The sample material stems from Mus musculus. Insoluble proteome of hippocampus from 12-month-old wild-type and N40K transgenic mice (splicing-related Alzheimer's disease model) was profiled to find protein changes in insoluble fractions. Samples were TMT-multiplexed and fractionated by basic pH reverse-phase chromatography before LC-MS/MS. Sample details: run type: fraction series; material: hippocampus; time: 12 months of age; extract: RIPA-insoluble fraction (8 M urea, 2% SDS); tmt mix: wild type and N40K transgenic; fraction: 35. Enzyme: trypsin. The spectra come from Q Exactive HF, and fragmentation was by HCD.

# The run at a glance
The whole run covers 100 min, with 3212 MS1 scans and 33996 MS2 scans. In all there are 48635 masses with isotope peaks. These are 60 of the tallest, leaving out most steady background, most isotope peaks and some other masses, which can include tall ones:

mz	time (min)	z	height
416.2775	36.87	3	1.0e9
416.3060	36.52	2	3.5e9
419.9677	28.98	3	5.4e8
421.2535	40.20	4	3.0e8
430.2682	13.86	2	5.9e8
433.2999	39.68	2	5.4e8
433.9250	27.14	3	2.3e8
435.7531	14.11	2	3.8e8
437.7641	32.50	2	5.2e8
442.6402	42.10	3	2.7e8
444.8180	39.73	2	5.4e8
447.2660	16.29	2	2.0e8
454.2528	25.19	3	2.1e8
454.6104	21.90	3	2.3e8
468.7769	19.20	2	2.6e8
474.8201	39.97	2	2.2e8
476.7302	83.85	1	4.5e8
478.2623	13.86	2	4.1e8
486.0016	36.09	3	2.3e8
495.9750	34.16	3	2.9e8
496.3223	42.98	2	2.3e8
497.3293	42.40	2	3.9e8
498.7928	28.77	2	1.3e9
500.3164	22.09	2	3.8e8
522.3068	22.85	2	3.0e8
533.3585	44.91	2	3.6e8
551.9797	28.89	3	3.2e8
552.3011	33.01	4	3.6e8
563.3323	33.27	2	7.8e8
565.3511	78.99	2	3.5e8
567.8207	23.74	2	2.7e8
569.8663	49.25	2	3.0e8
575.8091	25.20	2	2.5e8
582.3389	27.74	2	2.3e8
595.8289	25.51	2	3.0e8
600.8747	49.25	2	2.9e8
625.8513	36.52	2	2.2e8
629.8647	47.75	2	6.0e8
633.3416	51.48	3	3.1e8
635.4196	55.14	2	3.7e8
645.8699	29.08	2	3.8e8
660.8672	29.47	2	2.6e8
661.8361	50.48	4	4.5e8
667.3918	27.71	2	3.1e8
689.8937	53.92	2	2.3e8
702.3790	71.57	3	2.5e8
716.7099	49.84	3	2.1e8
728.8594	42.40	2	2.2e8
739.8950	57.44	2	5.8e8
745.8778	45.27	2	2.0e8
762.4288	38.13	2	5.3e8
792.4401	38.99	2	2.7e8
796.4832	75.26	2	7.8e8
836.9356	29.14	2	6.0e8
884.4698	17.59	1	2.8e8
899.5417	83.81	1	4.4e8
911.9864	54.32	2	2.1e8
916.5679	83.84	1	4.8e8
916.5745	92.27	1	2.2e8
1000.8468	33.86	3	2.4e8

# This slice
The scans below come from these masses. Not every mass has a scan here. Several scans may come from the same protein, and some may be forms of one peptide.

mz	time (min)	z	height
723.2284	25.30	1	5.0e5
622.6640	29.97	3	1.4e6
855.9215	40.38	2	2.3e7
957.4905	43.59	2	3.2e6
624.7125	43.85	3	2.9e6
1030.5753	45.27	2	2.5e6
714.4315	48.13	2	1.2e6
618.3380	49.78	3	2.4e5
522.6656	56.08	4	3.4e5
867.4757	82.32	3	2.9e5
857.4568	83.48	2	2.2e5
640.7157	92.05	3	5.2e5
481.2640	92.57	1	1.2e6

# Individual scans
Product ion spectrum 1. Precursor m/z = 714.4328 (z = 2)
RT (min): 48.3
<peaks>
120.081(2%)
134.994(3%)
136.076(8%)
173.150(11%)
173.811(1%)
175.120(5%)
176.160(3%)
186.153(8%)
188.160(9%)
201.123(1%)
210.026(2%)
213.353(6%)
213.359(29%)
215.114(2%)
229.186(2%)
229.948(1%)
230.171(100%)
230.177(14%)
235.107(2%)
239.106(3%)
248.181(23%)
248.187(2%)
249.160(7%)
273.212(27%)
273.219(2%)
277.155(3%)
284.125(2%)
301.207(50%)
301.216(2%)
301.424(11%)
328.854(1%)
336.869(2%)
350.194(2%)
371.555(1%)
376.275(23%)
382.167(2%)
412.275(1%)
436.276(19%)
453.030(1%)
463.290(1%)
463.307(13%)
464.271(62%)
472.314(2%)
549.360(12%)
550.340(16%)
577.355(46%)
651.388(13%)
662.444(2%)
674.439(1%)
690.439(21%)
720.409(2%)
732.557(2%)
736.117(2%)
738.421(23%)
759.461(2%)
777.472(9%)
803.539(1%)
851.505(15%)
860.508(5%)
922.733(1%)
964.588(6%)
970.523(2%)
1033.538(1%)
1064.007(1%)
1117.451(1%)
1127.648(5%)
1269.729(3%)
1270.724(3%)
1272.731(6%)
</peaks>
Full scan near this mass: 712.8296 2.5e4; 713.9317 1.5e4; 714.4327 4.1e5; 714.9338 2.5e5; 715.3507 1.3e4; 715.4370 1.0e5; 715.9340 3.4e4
Candidate: (+229.16)-AYLLSTSSK(+229.16) 99%
Protein: Radial spoke head protein 4 homolog A (Rsph4a, Q8BYM7)
Peaks accounted for:
m/z 136.076: immonium Y
m/z 201.123: internal LS
m/z 230.171: whole tag
m/z 249.160: internal YL-28
m/z 273.212: a1
m/z 277.155: internal YL
m/z 301.207: b1
m/z 376.275: y1
m/z 436.276: a2
m/z 463.307: y2
m/z 464.271: b2
m/z 549.360: a3
m/z 550.340: y3
m/z 577.355: b3
m/z 651.388: y4
m/z 662.444: a4
m/z 690.439: b4
m/z 720.409: y5-18
m/z 738.421: y5
m/z 759.461: b5-18
m/z 777.472: b5
m/z 851.505: y6
m/z 860.508: b6-18
m/z 964.588: y7
m/z 1127.648: y8

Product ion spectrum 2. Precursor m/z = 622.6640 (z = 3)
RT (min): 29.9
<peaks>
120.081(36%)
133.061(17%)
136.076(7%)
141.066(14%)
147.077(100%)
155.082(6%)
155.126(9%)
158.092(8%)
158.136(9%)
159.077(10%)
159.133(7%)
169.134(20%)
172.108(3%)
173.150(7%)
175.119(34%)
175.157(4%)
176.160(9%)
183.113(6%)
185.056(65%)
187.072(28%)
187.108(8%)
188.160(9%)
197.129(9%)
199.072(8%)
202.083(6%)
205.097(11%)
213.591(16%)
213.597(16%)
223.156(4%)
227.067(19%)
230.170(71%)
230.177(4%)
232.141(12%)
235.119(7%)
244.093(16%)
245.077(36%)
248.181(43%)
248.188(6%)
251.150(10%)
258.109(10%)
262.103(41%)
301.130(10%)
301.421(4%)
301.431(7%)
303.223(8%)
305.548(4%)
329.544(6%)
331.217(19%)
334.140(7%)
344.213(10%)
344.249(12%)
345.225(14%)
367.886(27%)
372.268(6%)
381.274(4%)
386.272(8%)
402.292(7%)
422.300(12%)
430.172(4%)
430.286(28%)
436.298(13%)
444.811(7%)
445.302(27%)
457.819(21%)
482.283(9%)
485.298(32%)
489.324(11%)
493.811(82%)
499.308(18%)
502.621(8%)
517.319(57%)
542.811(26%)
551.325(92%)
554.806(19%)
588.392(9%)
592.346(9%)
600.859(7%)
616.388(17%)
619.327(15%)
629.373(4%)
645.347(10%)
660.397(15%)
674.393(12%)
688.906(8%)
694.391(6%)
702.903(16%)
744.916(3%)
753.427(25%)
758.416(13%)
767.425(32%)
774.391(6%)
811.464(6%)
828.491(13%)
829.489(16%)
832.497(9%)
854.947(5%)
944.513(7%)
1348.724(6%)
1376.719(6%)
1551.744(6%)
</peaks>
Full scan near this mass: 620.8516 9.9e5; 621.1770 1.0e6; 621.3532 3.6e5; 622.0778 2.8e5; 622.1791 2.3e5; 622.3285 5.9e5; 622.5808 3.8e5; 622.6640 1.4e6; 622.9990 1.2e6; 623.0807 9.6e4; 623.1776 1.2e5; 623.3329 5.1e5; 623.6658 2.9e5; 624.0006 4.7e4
Candidate: (+229.16)-RK(+229.16)QN(+0.98)DVFGEADQ 98%
Protein: Rab GDP dissociation inhibitor alpha (Gdi1, P50396)
Peaks accounted for:
m/z 120.081: immonium F
m/z 147.077: y1
m/z 230.170: whole tag
m/z 244.093: y2-18
m/z 245.077: y2-17
m/z 258.109: internal GEA
m/z 262.103: y2
m/z 334.140: internal FGE
m/z 372.268: b2(2+)
m/z 386.272: b1
m/z 436.298: b3(2+)
m/z 485.298: b4-17(2+)
m/z 493.811: b4(2+)
m/z 542.811: b5-17(2+)
m/z 551.325: b5(2+)
m/z 592.346: b6-17(2+)
m/z 600.859: b6(2+)
m/z 674.393: b7(2+)
m/z 694.391: b8-17(2+)
m/z 702.903: b8(2+)
m/z 758.416: b9-18(2+)
m/z 767.425: b9(2+)

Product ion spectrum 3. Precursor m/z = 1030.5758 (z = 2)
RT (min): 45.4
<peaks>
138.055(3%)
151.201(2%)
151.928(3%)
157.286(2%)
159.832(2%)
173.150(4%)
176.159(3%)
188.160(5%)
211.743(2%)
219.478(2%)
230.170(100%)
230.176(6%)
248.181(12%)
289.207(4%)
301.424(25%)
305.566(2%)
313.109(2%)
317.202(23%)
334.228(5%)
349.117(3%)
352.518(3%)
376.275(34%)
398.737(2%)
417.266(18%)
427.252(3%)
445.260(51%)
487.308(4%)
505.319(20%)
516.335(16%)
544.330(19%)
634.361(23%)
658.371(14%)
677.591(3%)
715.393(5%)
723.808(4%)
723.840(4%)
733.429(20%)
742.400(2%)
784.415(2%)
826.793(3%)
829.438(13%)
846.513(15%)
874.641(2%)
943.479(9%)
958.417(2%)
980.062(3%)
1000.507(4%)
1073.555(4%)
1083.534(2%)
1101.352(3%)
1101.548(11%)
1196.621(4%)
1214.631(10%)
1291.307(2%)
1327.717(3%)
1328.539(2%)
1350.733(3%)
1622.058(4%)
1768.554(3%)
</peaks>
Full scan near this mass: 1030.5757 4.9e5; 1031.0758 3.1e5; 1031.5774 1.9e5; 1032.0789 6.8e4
Candidate: (+229.16)-SQVNGNNGTLIVEEK(+229.16) 99%
Protein: Constitutive coactivator of PPAR-gamma-like protein 2 (Fam120c, Q8C3F2)
Peaks accounted for:
m/z 230.170: whole tag
m/z 289.207: a1
m/z 317.202: b1
m/z 376.275: y1
m/z 417.266: a2
m/z 427.252: b2-18
m/z 445.260: b2
m/z 487.308: y2-18
m/z 505.319: y2
m/z 516.335: a3
m/z 544.330: b3
m/z 634.361: y3
m/z 658.371: b4
m/z 715.393: b5
m/z 733.429: y4
m/z 829.438: b6
m/z 846.513: y5
m/z 943.479: b7
m/z 1000.507: b8
m/z 1073.555: a9
m/z 1083.534: b9-18
m/z 1101.548: b9
m/z 1196.621: b10-18
m/z 1214.631: b10
m/z 1327.717: b11

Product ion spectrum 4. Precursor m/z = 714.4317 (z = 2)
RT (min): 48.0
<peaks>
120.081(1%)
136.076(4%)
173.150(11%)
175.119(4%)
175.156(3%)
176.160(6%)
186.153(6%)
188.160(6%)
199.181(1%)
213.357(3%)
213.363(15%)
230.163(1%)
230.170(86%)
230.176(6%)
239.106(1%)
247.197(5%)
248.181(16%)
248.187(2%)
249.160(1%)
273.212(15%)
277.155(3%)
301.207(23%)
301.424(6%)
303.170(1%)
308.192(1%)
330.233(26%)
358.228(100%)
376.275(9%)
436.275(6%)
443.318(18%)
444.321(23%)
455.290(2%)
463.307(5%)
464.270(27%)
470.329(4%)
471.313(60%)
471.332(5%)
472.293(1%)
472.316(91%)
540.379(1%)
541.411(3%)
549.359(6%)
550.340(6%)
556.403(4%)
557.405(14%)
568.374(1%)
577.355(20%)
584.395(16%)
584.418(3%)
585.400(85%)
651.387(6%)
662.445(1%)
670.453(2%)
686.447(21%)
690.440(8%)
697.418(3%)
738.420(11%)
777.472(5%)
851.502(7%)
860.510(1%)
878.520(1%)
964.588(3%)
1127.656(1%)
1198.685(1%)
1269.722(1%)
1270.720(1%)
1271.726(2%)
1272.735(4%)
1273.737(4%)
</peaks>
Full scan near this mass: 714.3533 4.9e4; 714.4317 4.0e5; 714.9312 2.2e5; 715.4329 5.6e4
Same precursor as scan 1 and at about the same time. The peaks in common include scan 1's y1, y2, y3, y4, y5, y6, y7 and y8.
Candidate: (+229.16)-AYLLSTSSK(+229.16) 99%
Protein: Radial spoke head protein 4 homolog A (Rsph4a, Q8BYM7)
Peaks accounted for:
m/z 136.076: immonium Y
m/z 230.170: whole tag
m/z 273.212: a1
m/z 301.207: b1
m/z 376.275: y1
m/z 436.275: a2
m/z 463.307: y2
m/z 464.270: b2
m/z 549.359: a3
m/z 550.340: y3
m/z 577.355: b3
m/z 651.387: y4
m/z 662.445: a4
m/z 690.440: b4
m/z 738.420: y5
m/z 777.472: b5
m/z 851.502: y6
m/z 860.510: b6-18
m/z 878.520: b6
m/z 964.588: y7
m/z 1127.656: y8

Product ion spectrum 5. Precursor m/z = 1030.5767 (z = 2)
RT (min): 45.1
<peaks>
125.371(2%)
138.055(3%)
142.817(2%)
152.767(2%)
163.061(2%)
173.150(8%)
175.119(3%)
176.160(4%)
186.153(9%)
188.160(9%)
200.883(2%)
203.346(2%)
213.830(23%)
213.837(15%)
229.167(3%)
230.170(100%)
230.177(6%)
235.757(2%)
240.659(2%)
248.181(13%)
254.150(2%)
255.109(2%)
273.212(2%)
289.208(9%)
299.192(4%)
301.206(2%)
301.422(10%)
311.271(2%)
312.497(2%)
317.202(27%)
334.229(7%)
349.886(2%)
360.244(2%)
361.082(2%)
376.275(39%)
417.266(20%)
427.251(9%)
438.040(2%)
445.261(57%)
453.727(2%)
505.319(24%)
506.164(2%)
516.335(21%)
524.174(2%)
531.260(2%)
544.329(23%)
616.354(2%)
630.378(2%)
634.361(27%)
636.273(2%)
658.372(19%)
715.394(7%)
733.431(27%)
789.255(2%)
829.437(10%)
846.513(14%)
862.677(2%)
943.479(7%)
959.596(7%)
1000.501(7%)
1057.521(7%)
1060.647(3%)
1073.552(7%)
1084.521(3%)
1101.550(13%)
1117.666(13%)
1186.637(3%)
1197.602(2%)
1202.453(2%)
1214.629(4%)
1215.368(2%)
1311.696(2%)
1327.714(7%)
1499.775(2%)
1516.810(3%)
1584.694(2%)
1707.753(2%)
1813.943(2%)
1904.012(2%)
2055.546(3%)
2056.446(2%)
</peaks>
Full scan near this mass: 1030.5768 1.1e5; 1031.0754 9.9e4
Same precursor as scan 3 and at about the same time. Shared peaks include that scan's b9, b10, b11, y1, y2, y3, y4 and y5.
Candidate: (+229.16)-SQVNGNNGTLIVEEK(+229.16) 99%
Protein: Constitutive coactivator of PPAR-gamma-like protein 2 (Fam120c, Q8C3F2)
Peaks accounted for:
m/z 230.170: whole tag
m/z 289.208: a1
m/z 317.202: b1
m/z 376.275: y1
m/z 417.266: a2
m/z 427.251: b2-18
m/z 445.261: b2
m/z 505.319: y2
m/z 516.335: a3
m/z 544.329: b3
m/z 616.354: y9(2+)
m/z 630.378: a4
m/z 634.361: y3
m/z 658.372: b4
m/z 715.394: b5
m/z 733.431: y4
m/z 829.437: b6
m/z 846.513: y5
m/z 943.479: b7
m/z 959.596: y6
m/z 1000.501: b8
m/z 1060.647: y7
m/z 1073.552: a9
m/z 1084.521: b9-17
m/z 1101.550: b9
m/z 1117.666: y8
m/z 1186.637: a10
m/z 1197.602: b10-17
m/z 1214.629: b10
m/z 1327.714: b11
m/z 1516.810: y12

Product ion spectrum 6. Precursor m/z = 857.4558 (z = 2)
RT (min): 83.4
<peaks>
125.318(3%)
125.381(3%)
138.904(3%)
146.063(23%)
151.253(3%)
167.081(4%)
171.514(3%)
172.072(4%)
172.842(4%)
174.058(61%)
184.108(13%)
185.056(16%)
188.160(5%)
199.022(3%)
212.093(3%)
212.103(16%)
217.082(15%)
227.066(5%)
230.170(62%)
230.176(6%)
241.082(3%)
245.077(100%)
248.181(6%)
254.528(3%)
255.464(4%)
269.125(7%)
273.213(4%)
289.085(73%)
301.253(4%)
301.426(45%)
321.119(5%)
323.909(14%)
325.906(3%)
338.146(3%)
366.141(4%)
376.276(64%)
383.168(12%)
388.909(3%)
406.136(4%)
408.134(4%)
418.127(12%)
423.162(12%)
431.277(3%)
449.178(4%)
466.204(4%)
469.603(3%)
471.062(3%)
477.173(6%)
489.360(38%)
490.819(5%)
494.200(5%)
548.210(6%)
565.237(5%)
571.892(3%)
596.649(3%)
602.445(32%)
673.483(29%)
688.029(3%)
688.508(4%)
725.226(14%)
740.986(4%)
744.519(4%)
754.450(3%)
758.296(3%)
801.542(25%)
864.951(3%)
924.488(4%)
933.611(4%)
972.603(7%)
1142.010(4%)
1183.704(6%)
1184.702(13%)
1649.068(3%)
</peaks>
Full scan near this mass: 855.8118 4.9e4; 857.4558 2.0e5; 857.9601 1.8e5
Candidate: (+42.01)-MDELPNGNGAALLK(+229.16) 99%
Protein: Ribosomal oxygenase 1 (Riox1, Q9JJF3)
Peaks accounted for:
m/z 146.063: a1
m/z 172.072: internal NG
m/z 174.058: b1
m/z 184.108: internal PN-28
m/z 212.103: internal PN
m/z 217.082: internal DE-28
m/z 227.066: internal DE-18
m/z 230.170: whole tag
m/z 245.077: internal DE
m/z 269.125: internal PNG
m/z 289.085: b2
m/z 376.276: y1
m/z 383.168: internal PNGN
m/z 418.127: b3
m/z 489.360: y2
m/z 602.445: y3
m/z 673.483: y4
m/z 744.519: y5
m/z 801.542: y6
m/z 972.603: y8
m/z 1183.704: y10

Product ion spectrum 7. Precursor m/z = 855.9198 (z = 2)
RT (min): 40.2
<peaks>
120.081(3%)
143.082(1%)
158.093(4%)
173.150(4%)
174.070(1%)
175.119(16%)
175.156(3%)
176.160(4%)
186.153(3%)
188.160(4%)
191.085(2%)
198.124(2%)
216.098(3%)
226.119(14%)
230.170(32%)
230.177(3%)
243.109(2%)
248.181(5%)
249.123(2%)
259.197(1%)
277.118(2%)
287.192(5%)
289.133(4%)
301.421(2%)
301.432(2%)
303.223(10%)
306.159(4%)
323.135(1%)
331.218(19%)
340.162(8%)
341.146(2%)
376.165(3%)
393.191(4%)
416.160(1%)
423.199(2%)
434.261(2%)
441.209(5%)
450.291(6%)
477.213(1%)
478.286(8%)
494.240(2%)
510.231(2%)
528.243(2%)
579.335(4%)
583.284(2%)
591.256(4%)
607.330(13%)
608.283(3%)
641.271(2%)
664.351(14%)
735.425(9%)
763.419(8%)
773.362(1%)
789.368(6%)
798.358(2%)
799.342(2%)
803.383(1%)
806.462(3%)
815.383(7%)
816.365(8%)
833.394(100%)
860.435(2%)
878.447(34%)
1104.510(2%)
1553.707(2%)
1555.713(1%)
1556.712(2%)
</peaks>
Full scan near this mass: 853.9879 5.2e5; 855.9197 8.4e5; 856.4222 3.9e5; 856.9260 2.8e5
Candidate: (+229.16)-TFEGVDPQNTSMR 99%
Protein: Rab GDP dissociation inhibitor alpha (Gdi1, P50396)
Peaks accounted for:
m/z 120.081: immonium F
m/z 158.093: y1-17
m/z 175.119: y1
m/z 198.124: internal PQ-28
m/z 216.098: internal NT
m/z 226.119: internal PQ
m/z 230.170: whole tag
m/z 243.109: internal QN
m/z 249.123: internal FE-28
m/z 277.118: internal FE
m/z 289.133: y2-17
m/z 303.223: a1
m/z 306.159: y2
m/z 331.218: b1
m/z 340.162: internal PQN
m/z 341.146: internal DPQ
m/z 376.165: y3-17
m/z 393.191: y3
m/z 441.209: internal PQNT
m/z 450.291: a2
m/z 477.213: y4-17
m/z 478.286: b2
m/z 494.240: y4
m/z 528.243: internal PQNTS
m/z 579.335: a3
m/z 591.256: y5-17
m/z 607.330: b3
m/z 608.283: y5
m/z 664.351: b4
m/z 735.425: a5
m/z 763.419: b5
m/z 815.383: y7-18
m/z 816.365: y7-17
m/z 833.394: y7
m/z 860.435: b6-18
m/z 878.447: b6
m/z 1104.510: y10

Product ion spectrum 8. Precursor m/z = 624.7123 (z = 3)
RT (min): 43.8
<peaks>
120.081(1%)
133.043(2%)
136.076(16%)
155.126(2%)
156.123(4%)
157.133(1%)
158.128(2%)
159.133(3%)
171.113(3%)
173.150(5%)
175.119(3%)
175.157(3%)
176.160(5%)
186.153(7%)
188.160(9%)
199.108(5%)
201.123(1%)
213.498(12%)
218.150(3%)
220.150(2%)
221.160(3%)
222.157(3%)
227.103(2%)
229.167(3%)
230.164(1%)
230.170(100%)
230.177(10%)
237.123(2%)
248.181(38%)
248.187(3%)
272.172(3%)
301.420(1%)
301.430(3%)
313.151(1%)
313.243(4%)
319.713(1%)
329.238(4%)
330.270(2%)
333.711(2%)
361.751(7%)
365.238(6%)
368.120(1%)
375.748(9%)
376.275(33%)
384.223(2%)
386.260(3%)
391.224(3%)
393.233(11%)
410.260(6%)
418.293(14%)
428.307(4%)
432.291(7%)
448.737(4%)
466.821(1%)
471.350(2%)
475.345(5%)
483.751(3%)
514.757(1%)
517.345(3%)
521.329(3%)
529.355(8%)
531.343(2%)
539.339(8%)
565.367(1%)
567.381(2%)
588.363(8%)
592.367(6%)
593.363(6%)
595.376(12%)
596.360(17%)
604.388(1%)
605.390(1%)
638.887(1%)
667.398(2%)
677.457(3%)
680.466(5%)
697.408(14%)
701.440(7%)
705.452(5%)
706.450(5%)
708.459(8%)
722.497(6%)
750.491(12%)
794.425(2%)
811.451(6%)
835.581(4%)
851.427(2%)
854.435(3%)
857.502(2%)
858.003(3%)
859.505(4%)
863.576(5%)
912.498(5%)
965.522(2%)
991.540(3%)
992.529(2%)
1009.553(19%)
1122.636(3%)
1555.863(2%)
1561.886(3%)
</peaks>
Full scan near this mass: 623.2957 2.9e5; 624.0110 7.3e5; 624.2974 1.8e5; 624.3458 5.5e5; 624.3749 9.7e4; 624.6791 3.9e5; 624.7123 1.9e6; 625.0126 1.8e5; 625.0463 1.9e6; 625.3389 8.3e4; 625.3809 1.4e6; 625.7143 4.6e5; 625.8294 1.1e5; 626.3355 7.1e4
Candidate: (+229.16)-YK(+229.16)LPTNTGYK(+229.16) 99%
Protein: Ciliary microtubule associated protein 1B (Cimap1b, Q5M8M2)
Peaks accounted for:
m/z 136.076: immonium Y
m/z 230.170: whole tag
m/z 313.151: internal PTN
m/z 365.238: a1
m/z 375.748: b2(2+)
m/z 376.275: y1
m/z 393.233: b1
m/z 432.291: b3(2+)
m/z 521.329: y2-18
m/z 531.343: b5(2+)
m/z 539.339: y2
m/z 588.363: b6(2+)
m/z 596.360: y3
m/z 638.887: b7(2+)
m/z 667.398: b8(2+)
m/z 697.408: y4
m/z 722.497: a2
m/z 750.491: b2
m/z 794.425: y5-17
m/z 811.451: y5
m/z 835.581: a3
m/z 863.576: b3
m/z 912.498: y6
m/z 991.540: y7-18
m/z 992.529: y7-17
m/z 1009.553: y7
m/z 1122.636: y8

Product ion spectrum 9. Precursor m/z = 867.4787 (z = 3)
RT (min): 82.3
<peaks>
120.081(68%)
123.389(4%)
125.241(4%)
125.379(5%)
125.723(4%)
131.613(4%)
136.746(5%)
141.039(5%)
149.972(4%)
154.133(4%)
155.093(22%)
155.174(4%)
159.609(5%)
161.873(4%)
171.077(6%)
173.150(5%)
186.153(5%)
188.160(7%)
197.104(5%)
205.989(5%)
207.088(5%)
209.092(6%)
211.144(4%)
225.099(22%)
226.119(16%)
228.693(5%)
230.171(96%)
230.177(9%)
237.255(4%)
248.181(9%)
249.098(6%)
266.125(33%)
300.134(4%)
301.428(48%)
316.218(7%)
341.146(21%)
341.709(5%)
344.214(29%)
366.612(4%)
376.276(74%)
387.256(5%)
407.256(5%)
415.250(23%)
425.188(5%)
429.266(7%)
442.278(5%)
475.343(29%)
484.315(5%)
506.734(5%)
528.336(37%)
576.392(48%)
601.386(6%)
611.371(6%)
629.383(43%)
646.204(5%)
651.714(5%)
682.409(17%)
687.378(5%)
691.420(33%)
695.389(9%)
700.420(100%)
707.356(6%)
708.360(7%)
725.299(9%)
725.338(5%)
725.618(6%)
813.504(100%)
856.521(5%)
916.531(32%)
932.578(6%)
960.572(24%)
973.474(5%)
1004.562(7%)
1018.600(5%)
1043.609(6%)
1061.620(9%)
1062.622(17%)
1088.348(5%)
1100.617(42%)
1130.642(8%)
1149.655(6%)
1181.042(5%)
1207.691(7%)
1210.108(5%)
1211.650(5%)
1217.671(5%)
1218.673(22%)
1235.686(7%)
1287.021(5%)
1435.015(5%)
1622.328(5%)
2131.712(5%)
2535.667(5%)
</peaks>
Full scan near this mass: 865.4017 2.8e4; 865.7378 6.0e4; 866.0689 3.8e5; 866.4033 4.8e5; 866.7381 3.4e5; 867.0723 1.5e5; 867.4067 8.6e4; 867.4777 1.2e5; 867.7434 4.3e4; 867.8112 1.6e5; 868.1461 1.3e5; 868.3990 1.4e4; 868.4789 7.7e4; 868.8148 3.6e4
Candidate: (+229.16)-NALTALFTSSHQPSPQDTVK(+229.16) 99%
Protein: CDKN1A interacting zinc finger protein 1 (Ciz1, Q8VEH2)
Peaks accounted for:
m/z 120.081: immonium F
m/z 197.104: internal SH-28
m/z 207.088: internal SH-18
m/z 225.099: internal SH
m/z 226.119: internal QP
m/z 230.171: whole tag
m/z 266.125: internal HQ
m/z 316.218: a1
m/z 341.146: internal PQD
m/z 344.214: b1
m/z 376.276: y1
m/z 387.256: a2
m/z 415.250: b2
m/z 475.343: y2
m/z 528.336: b3
m/z 576.392: y3
m/z 601.386: a4
m/z 611.371: b4-18
m/z 629.383: b4
m/z 682.409: b5-18
m/z 691.420: y4
m/z 700.420: b5
m/z 813.504: b6
m/z 916.531: y6
m/z 932.578: a7
m/z 960.572: b7
m/z 1043.609: b8-18
m/z 1061.620: b8
m/z 1100.617: y8
m/z 1130.642: b9-18
m/z 1207.691: a10
m/z 1211.650: y9-17
m/z 1217.671: b10-18
m/z 1235.686: b10

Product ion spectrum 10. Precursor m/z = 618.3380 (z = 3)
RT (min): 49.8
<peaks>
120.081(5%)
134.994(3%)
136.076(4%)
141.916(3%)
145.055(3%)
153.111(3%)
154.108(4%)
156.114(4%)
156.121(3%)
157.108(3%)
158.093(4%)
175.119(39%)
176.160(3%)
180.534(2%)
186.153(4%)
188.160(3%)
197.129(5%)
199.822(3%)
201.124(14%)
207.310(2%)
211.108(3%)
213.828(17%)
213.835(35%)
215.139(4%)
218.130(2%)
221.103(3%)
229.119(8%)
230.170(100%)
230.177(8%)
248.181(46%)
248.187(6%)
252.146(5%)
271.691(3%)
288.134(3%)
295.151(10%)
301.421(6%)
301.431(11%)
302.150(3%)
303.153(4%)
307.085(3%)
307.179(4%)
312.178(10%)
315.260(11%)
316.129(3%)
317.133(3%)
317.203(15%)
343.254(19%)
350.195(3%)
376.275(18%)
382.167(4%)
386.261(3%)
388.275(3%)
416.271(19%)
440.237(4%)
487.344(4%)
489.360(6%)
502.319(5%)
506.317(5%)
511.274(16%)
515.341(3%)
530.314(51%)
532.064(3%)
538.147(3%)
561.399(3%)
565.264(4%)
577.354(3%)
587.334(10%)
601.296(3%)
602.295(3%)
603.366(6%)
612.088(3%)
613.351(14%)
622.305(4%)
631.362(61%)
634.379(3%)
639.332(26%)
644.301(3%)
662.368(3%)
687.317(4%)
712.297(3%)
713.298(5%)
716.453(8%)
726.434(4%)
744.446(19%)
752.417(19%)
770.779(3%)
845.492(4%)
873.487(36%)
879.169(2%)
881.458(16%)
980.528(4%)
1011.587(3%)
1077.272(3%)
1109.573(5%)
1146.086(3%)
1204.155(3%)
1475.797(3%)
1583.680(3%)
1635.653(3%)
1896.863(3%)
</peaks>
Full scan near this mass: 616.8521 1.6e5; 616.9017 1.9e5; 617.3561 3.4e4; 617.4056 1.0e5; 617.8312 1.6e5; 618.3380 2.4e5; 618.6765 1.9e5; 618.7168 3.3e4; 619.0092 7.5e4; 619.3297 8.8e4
Candidate: (+229.16)-SVNTLEVELQAQHR 90%
Peaks accounted for:
m/z 157.108: y1-18
m/z 158.093: y1-17
m/z 175.119: y1
m/z 197.129: internal TL-18
m/z 201.124: internal EV-28
m/z 211.108: internal EV-18
m/z 215.139: internal TL
m/z 229.119: internal EV
m/z 230.170: whole tag
m/z 295.151: y2-17
m/z 312.178: y2
m/z 317.203: b1
m/z 388.275: a2
m/z 416.271: b2
m/z 440.237: y3
m/z 502.319: a3
m/z 511.274: y4
m/z 530.314: b3
m/z 603.366: a4
m/z 613.351: b4-18
m/z 622.305: y5-17
m/z 631.362: b4
m/z 639.332: y5
m/z 716.453: a5
m/z 726.434: b5-18
m/z 744.446: b5
m/z 752.417: y6
m/z 845.492: a6
m/z 873.487: b6
m/z 881.458: y7
m/z 980.528: y8
m/z 1109.573: y9

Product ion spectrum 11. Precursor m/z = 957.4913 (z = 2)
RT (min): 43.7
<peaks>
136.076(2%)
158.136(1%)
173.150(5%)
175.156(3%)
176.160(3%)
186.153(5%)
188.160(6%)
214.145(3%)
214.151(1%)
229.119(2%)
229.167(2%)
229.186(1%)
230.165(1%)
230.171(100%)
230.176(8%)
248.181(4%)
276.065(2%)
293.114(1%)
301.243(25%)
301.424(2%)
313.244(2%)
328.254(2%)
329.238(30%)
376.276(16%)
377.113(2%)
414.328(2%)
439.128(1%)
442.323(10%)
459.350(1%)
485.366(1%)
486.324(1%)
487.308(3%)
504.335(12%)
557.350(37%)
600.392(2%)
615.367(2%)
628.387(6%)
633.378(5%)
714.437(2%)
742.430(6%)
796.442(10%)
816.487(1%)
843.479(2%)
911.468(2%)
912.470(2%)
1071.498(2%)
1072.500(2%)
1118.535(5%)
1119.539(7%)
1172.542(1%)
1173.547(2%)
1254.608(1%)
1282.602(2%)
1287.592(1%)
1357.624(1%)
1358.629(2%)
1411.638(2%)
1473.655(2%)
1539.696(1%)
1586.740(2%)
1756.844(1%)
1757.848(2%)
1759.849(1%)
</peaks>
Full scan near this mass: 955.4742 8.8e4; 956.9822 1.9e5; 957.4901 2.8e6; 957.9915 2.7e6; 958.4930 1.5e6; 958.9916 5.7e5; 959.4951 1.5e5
Candidate: (+229.16)-VLDANTC(+57.02)DYEQK(+229.16) 99%
Protein: Serine/threonine-protein kinase MARK1 (Mark1, Q8VHJ5)
Peaks accounted for:
m/z 136.076: immonium Y
m/z 229.119: internal LD
m/z 230.171: whole tag
m/z 276.065: internal C(+57.02)D
m/z 293.114: internal YE
m/z 301.243: a1
m/z 329.238: b1
m/z 376.276: y1
m/z 377.113: internal TC(+57.02)D
m/z 414.328: a2
m/z 439.128: internal C(+57.02)DY
m/z 442.323: b2
m/z 486.324: y2-18
m/z 487.308: y2-17
m/z 504.335: y2
m/z 557.350: b3
m/z 600.392: a4
m/z 615.367: y3-18
m/z 628.387: b4
m/z 633.378: y3
m/z 714.437: a5
m/z 742.430: b5
m/z 796.442: y4
m/z 843.479: b6
m/z 911.468: y5
m/z 912.470: y5 iso1
m/z 1071.498: y6
m/z 1072.500: y6 iso1
m/z 1118.535: b8
m/z 1119.539: b8 iso1
m/z 1172.542: y7
m/z 1357.624: y9

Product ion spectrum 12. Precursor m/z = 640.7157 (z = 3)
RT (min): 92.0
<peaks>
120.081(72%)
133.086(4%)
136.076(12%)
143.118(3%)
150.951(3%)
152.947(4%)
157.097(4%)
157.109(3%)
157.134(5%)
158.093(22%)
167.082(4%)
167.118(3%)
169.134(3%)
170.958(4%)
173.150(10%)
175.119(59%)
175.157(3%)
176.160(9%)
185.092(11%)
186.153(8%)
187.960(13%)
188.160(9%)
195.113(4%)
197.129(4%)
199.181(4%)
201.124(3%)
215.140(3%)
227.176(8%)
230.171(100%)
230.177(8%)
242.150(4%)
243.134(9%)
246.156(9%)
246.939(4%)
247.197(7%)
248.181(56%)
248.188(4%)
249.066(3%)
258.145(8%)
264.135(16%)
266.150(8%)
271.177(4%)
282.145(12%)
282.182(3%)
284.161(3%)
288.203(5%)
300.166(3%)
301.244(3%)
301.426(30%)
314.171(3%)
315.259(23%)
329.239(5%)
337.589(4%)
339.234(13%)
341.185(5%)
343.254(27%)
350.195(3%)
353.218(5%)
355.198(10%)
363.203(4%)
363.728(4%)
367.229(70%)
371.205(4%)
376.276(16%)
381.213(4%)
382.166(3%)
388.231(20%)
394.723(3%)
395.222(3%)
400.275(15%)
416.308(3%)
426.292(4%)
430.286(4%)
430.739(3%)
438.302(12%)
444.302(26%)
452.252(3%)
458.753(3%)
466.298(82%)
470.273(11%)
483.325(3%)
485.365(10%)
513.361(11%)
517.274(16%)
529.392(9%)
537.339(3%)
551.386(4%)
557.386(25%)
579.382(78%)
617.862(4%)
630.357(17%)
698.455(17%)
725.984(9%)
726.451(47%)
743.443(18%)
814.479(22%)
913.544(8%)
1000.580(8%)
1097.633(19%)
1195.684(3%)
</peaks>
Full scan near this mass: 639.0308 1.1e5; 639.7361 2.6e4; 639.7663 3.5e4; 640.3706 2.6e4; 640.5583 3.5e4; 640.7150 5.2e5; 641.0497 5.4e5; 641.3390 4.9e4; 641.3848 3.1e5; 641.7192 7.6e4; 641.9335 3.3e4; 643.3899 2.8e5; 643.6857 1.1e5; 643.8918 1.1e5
Candidate: (+229.16)-HVLFPPSVALLEAAAR 99%
Protein: Protein phosphatase 1 regulatory subunit 16A (Ppp1r16a, Q923M0)
Peaks accounted for:
m/z 120.081: immonium F
m/z 157.097: internal PS-28
m/z 157.109: y1-18
m/z 158.093: y1-17
m/z 167.082: internal PS-18
m/z 167.118: internal PP-28
m/z 175.119: y1
m/z 185.092: internal PS
m/z 195.113: internal PP
m/z 199.181: internal LL-28
m/z 215.140: internal LE-28
m/z 227.176: internal LL
m/z 230.171: whole tag
m/z 243.134: internal LE
m/z 246.156: y2
m/z 258.145: internal SVA
m/z 264.135: internal PPS-18
m/z 266.150: internal PSV-18
m/z 282.145: internal PPS
m/z 284.161: internal PSV
m/z 300.166: y3-17
m/z 314.171: internal LEA
m/z 339.234: a1
m/z 355.198: internal PSVA
m/z 363.728: b4(2+)
m/z 367.229: b1
m/z 371.205: y4-17
m/z 381.213: internal PPSV
m/z 388.231: y4
m/z 438.302: a2
m/z 452.252: internal PPSVA
m/z 466.298: b2
m/z 517.274: y5
m/z 551.386: a3
m/z 579.382: b3
m/z 630.357: y6
m/z 698.455: a4
m/z 726.451: b4
m/z 743.443: y7
m/z 814.479: y8
m/z 913.544: y9
m/z 1000.580: y10
m/z 1097.633: y11

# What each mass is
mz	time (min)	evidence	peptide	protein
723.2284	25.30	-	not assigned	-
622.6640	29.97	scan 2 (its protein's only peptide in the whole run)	(+229.16)-RK(+229.16)QN(+0.98)DVFGEADQ	Gdi1 (rests on one peptide)
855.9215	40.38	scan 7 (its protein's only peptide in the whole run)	(+229.16)-TFEGVDPQNTSMR	Gdi1 (rests on one peptide)
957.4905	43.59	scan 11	(+229.16)-VLDANTC(+57.02)DYEQK(+229.16)	Mark1
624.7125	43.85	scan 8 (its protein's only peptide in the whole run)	(+229.16)-YK(+229.16)LPTNTGYK(+229.16)	Cimap1b (rests on one peptide)
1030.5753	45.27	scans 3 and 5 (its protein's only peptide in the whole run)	(+229.16)-SQVNGNNGTLIVEEK(+229.16)	Fam120c (rests on one peptide)
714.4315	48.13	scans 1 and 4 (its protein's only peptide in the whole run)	(+229.16)-AYLLSTSSK(+229.16)	Rsph4a (rests on one peptide)
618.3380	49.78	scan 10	(+229.16)-SVNTLEVELQAQHR	-
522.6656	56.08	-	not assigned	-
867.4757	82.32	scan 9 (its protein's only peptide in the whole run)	(+229.16)-NALTALFTSSHQPSPQDTVK(+229.16)	Ciz1 (rests on one peptide)
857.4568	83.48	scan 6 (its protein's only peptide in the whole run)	(+42.01)-MDELPNGNGAALLK(+229.16)	Riox1 (rests on one peptide)
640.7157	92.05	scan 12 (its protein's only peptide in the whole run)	(+229.16)-HVLFPPSVALLEAAAR	Ppp1r16a (rests on one peptide)
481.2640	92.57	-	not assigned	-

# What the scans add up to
- Scans 2 and 7: 2 peptides of Rab GDP dissociation inhibitor alpha (Gdi1, P50396). These scans cover residues 157-169 and 436-447 of its 447 residues.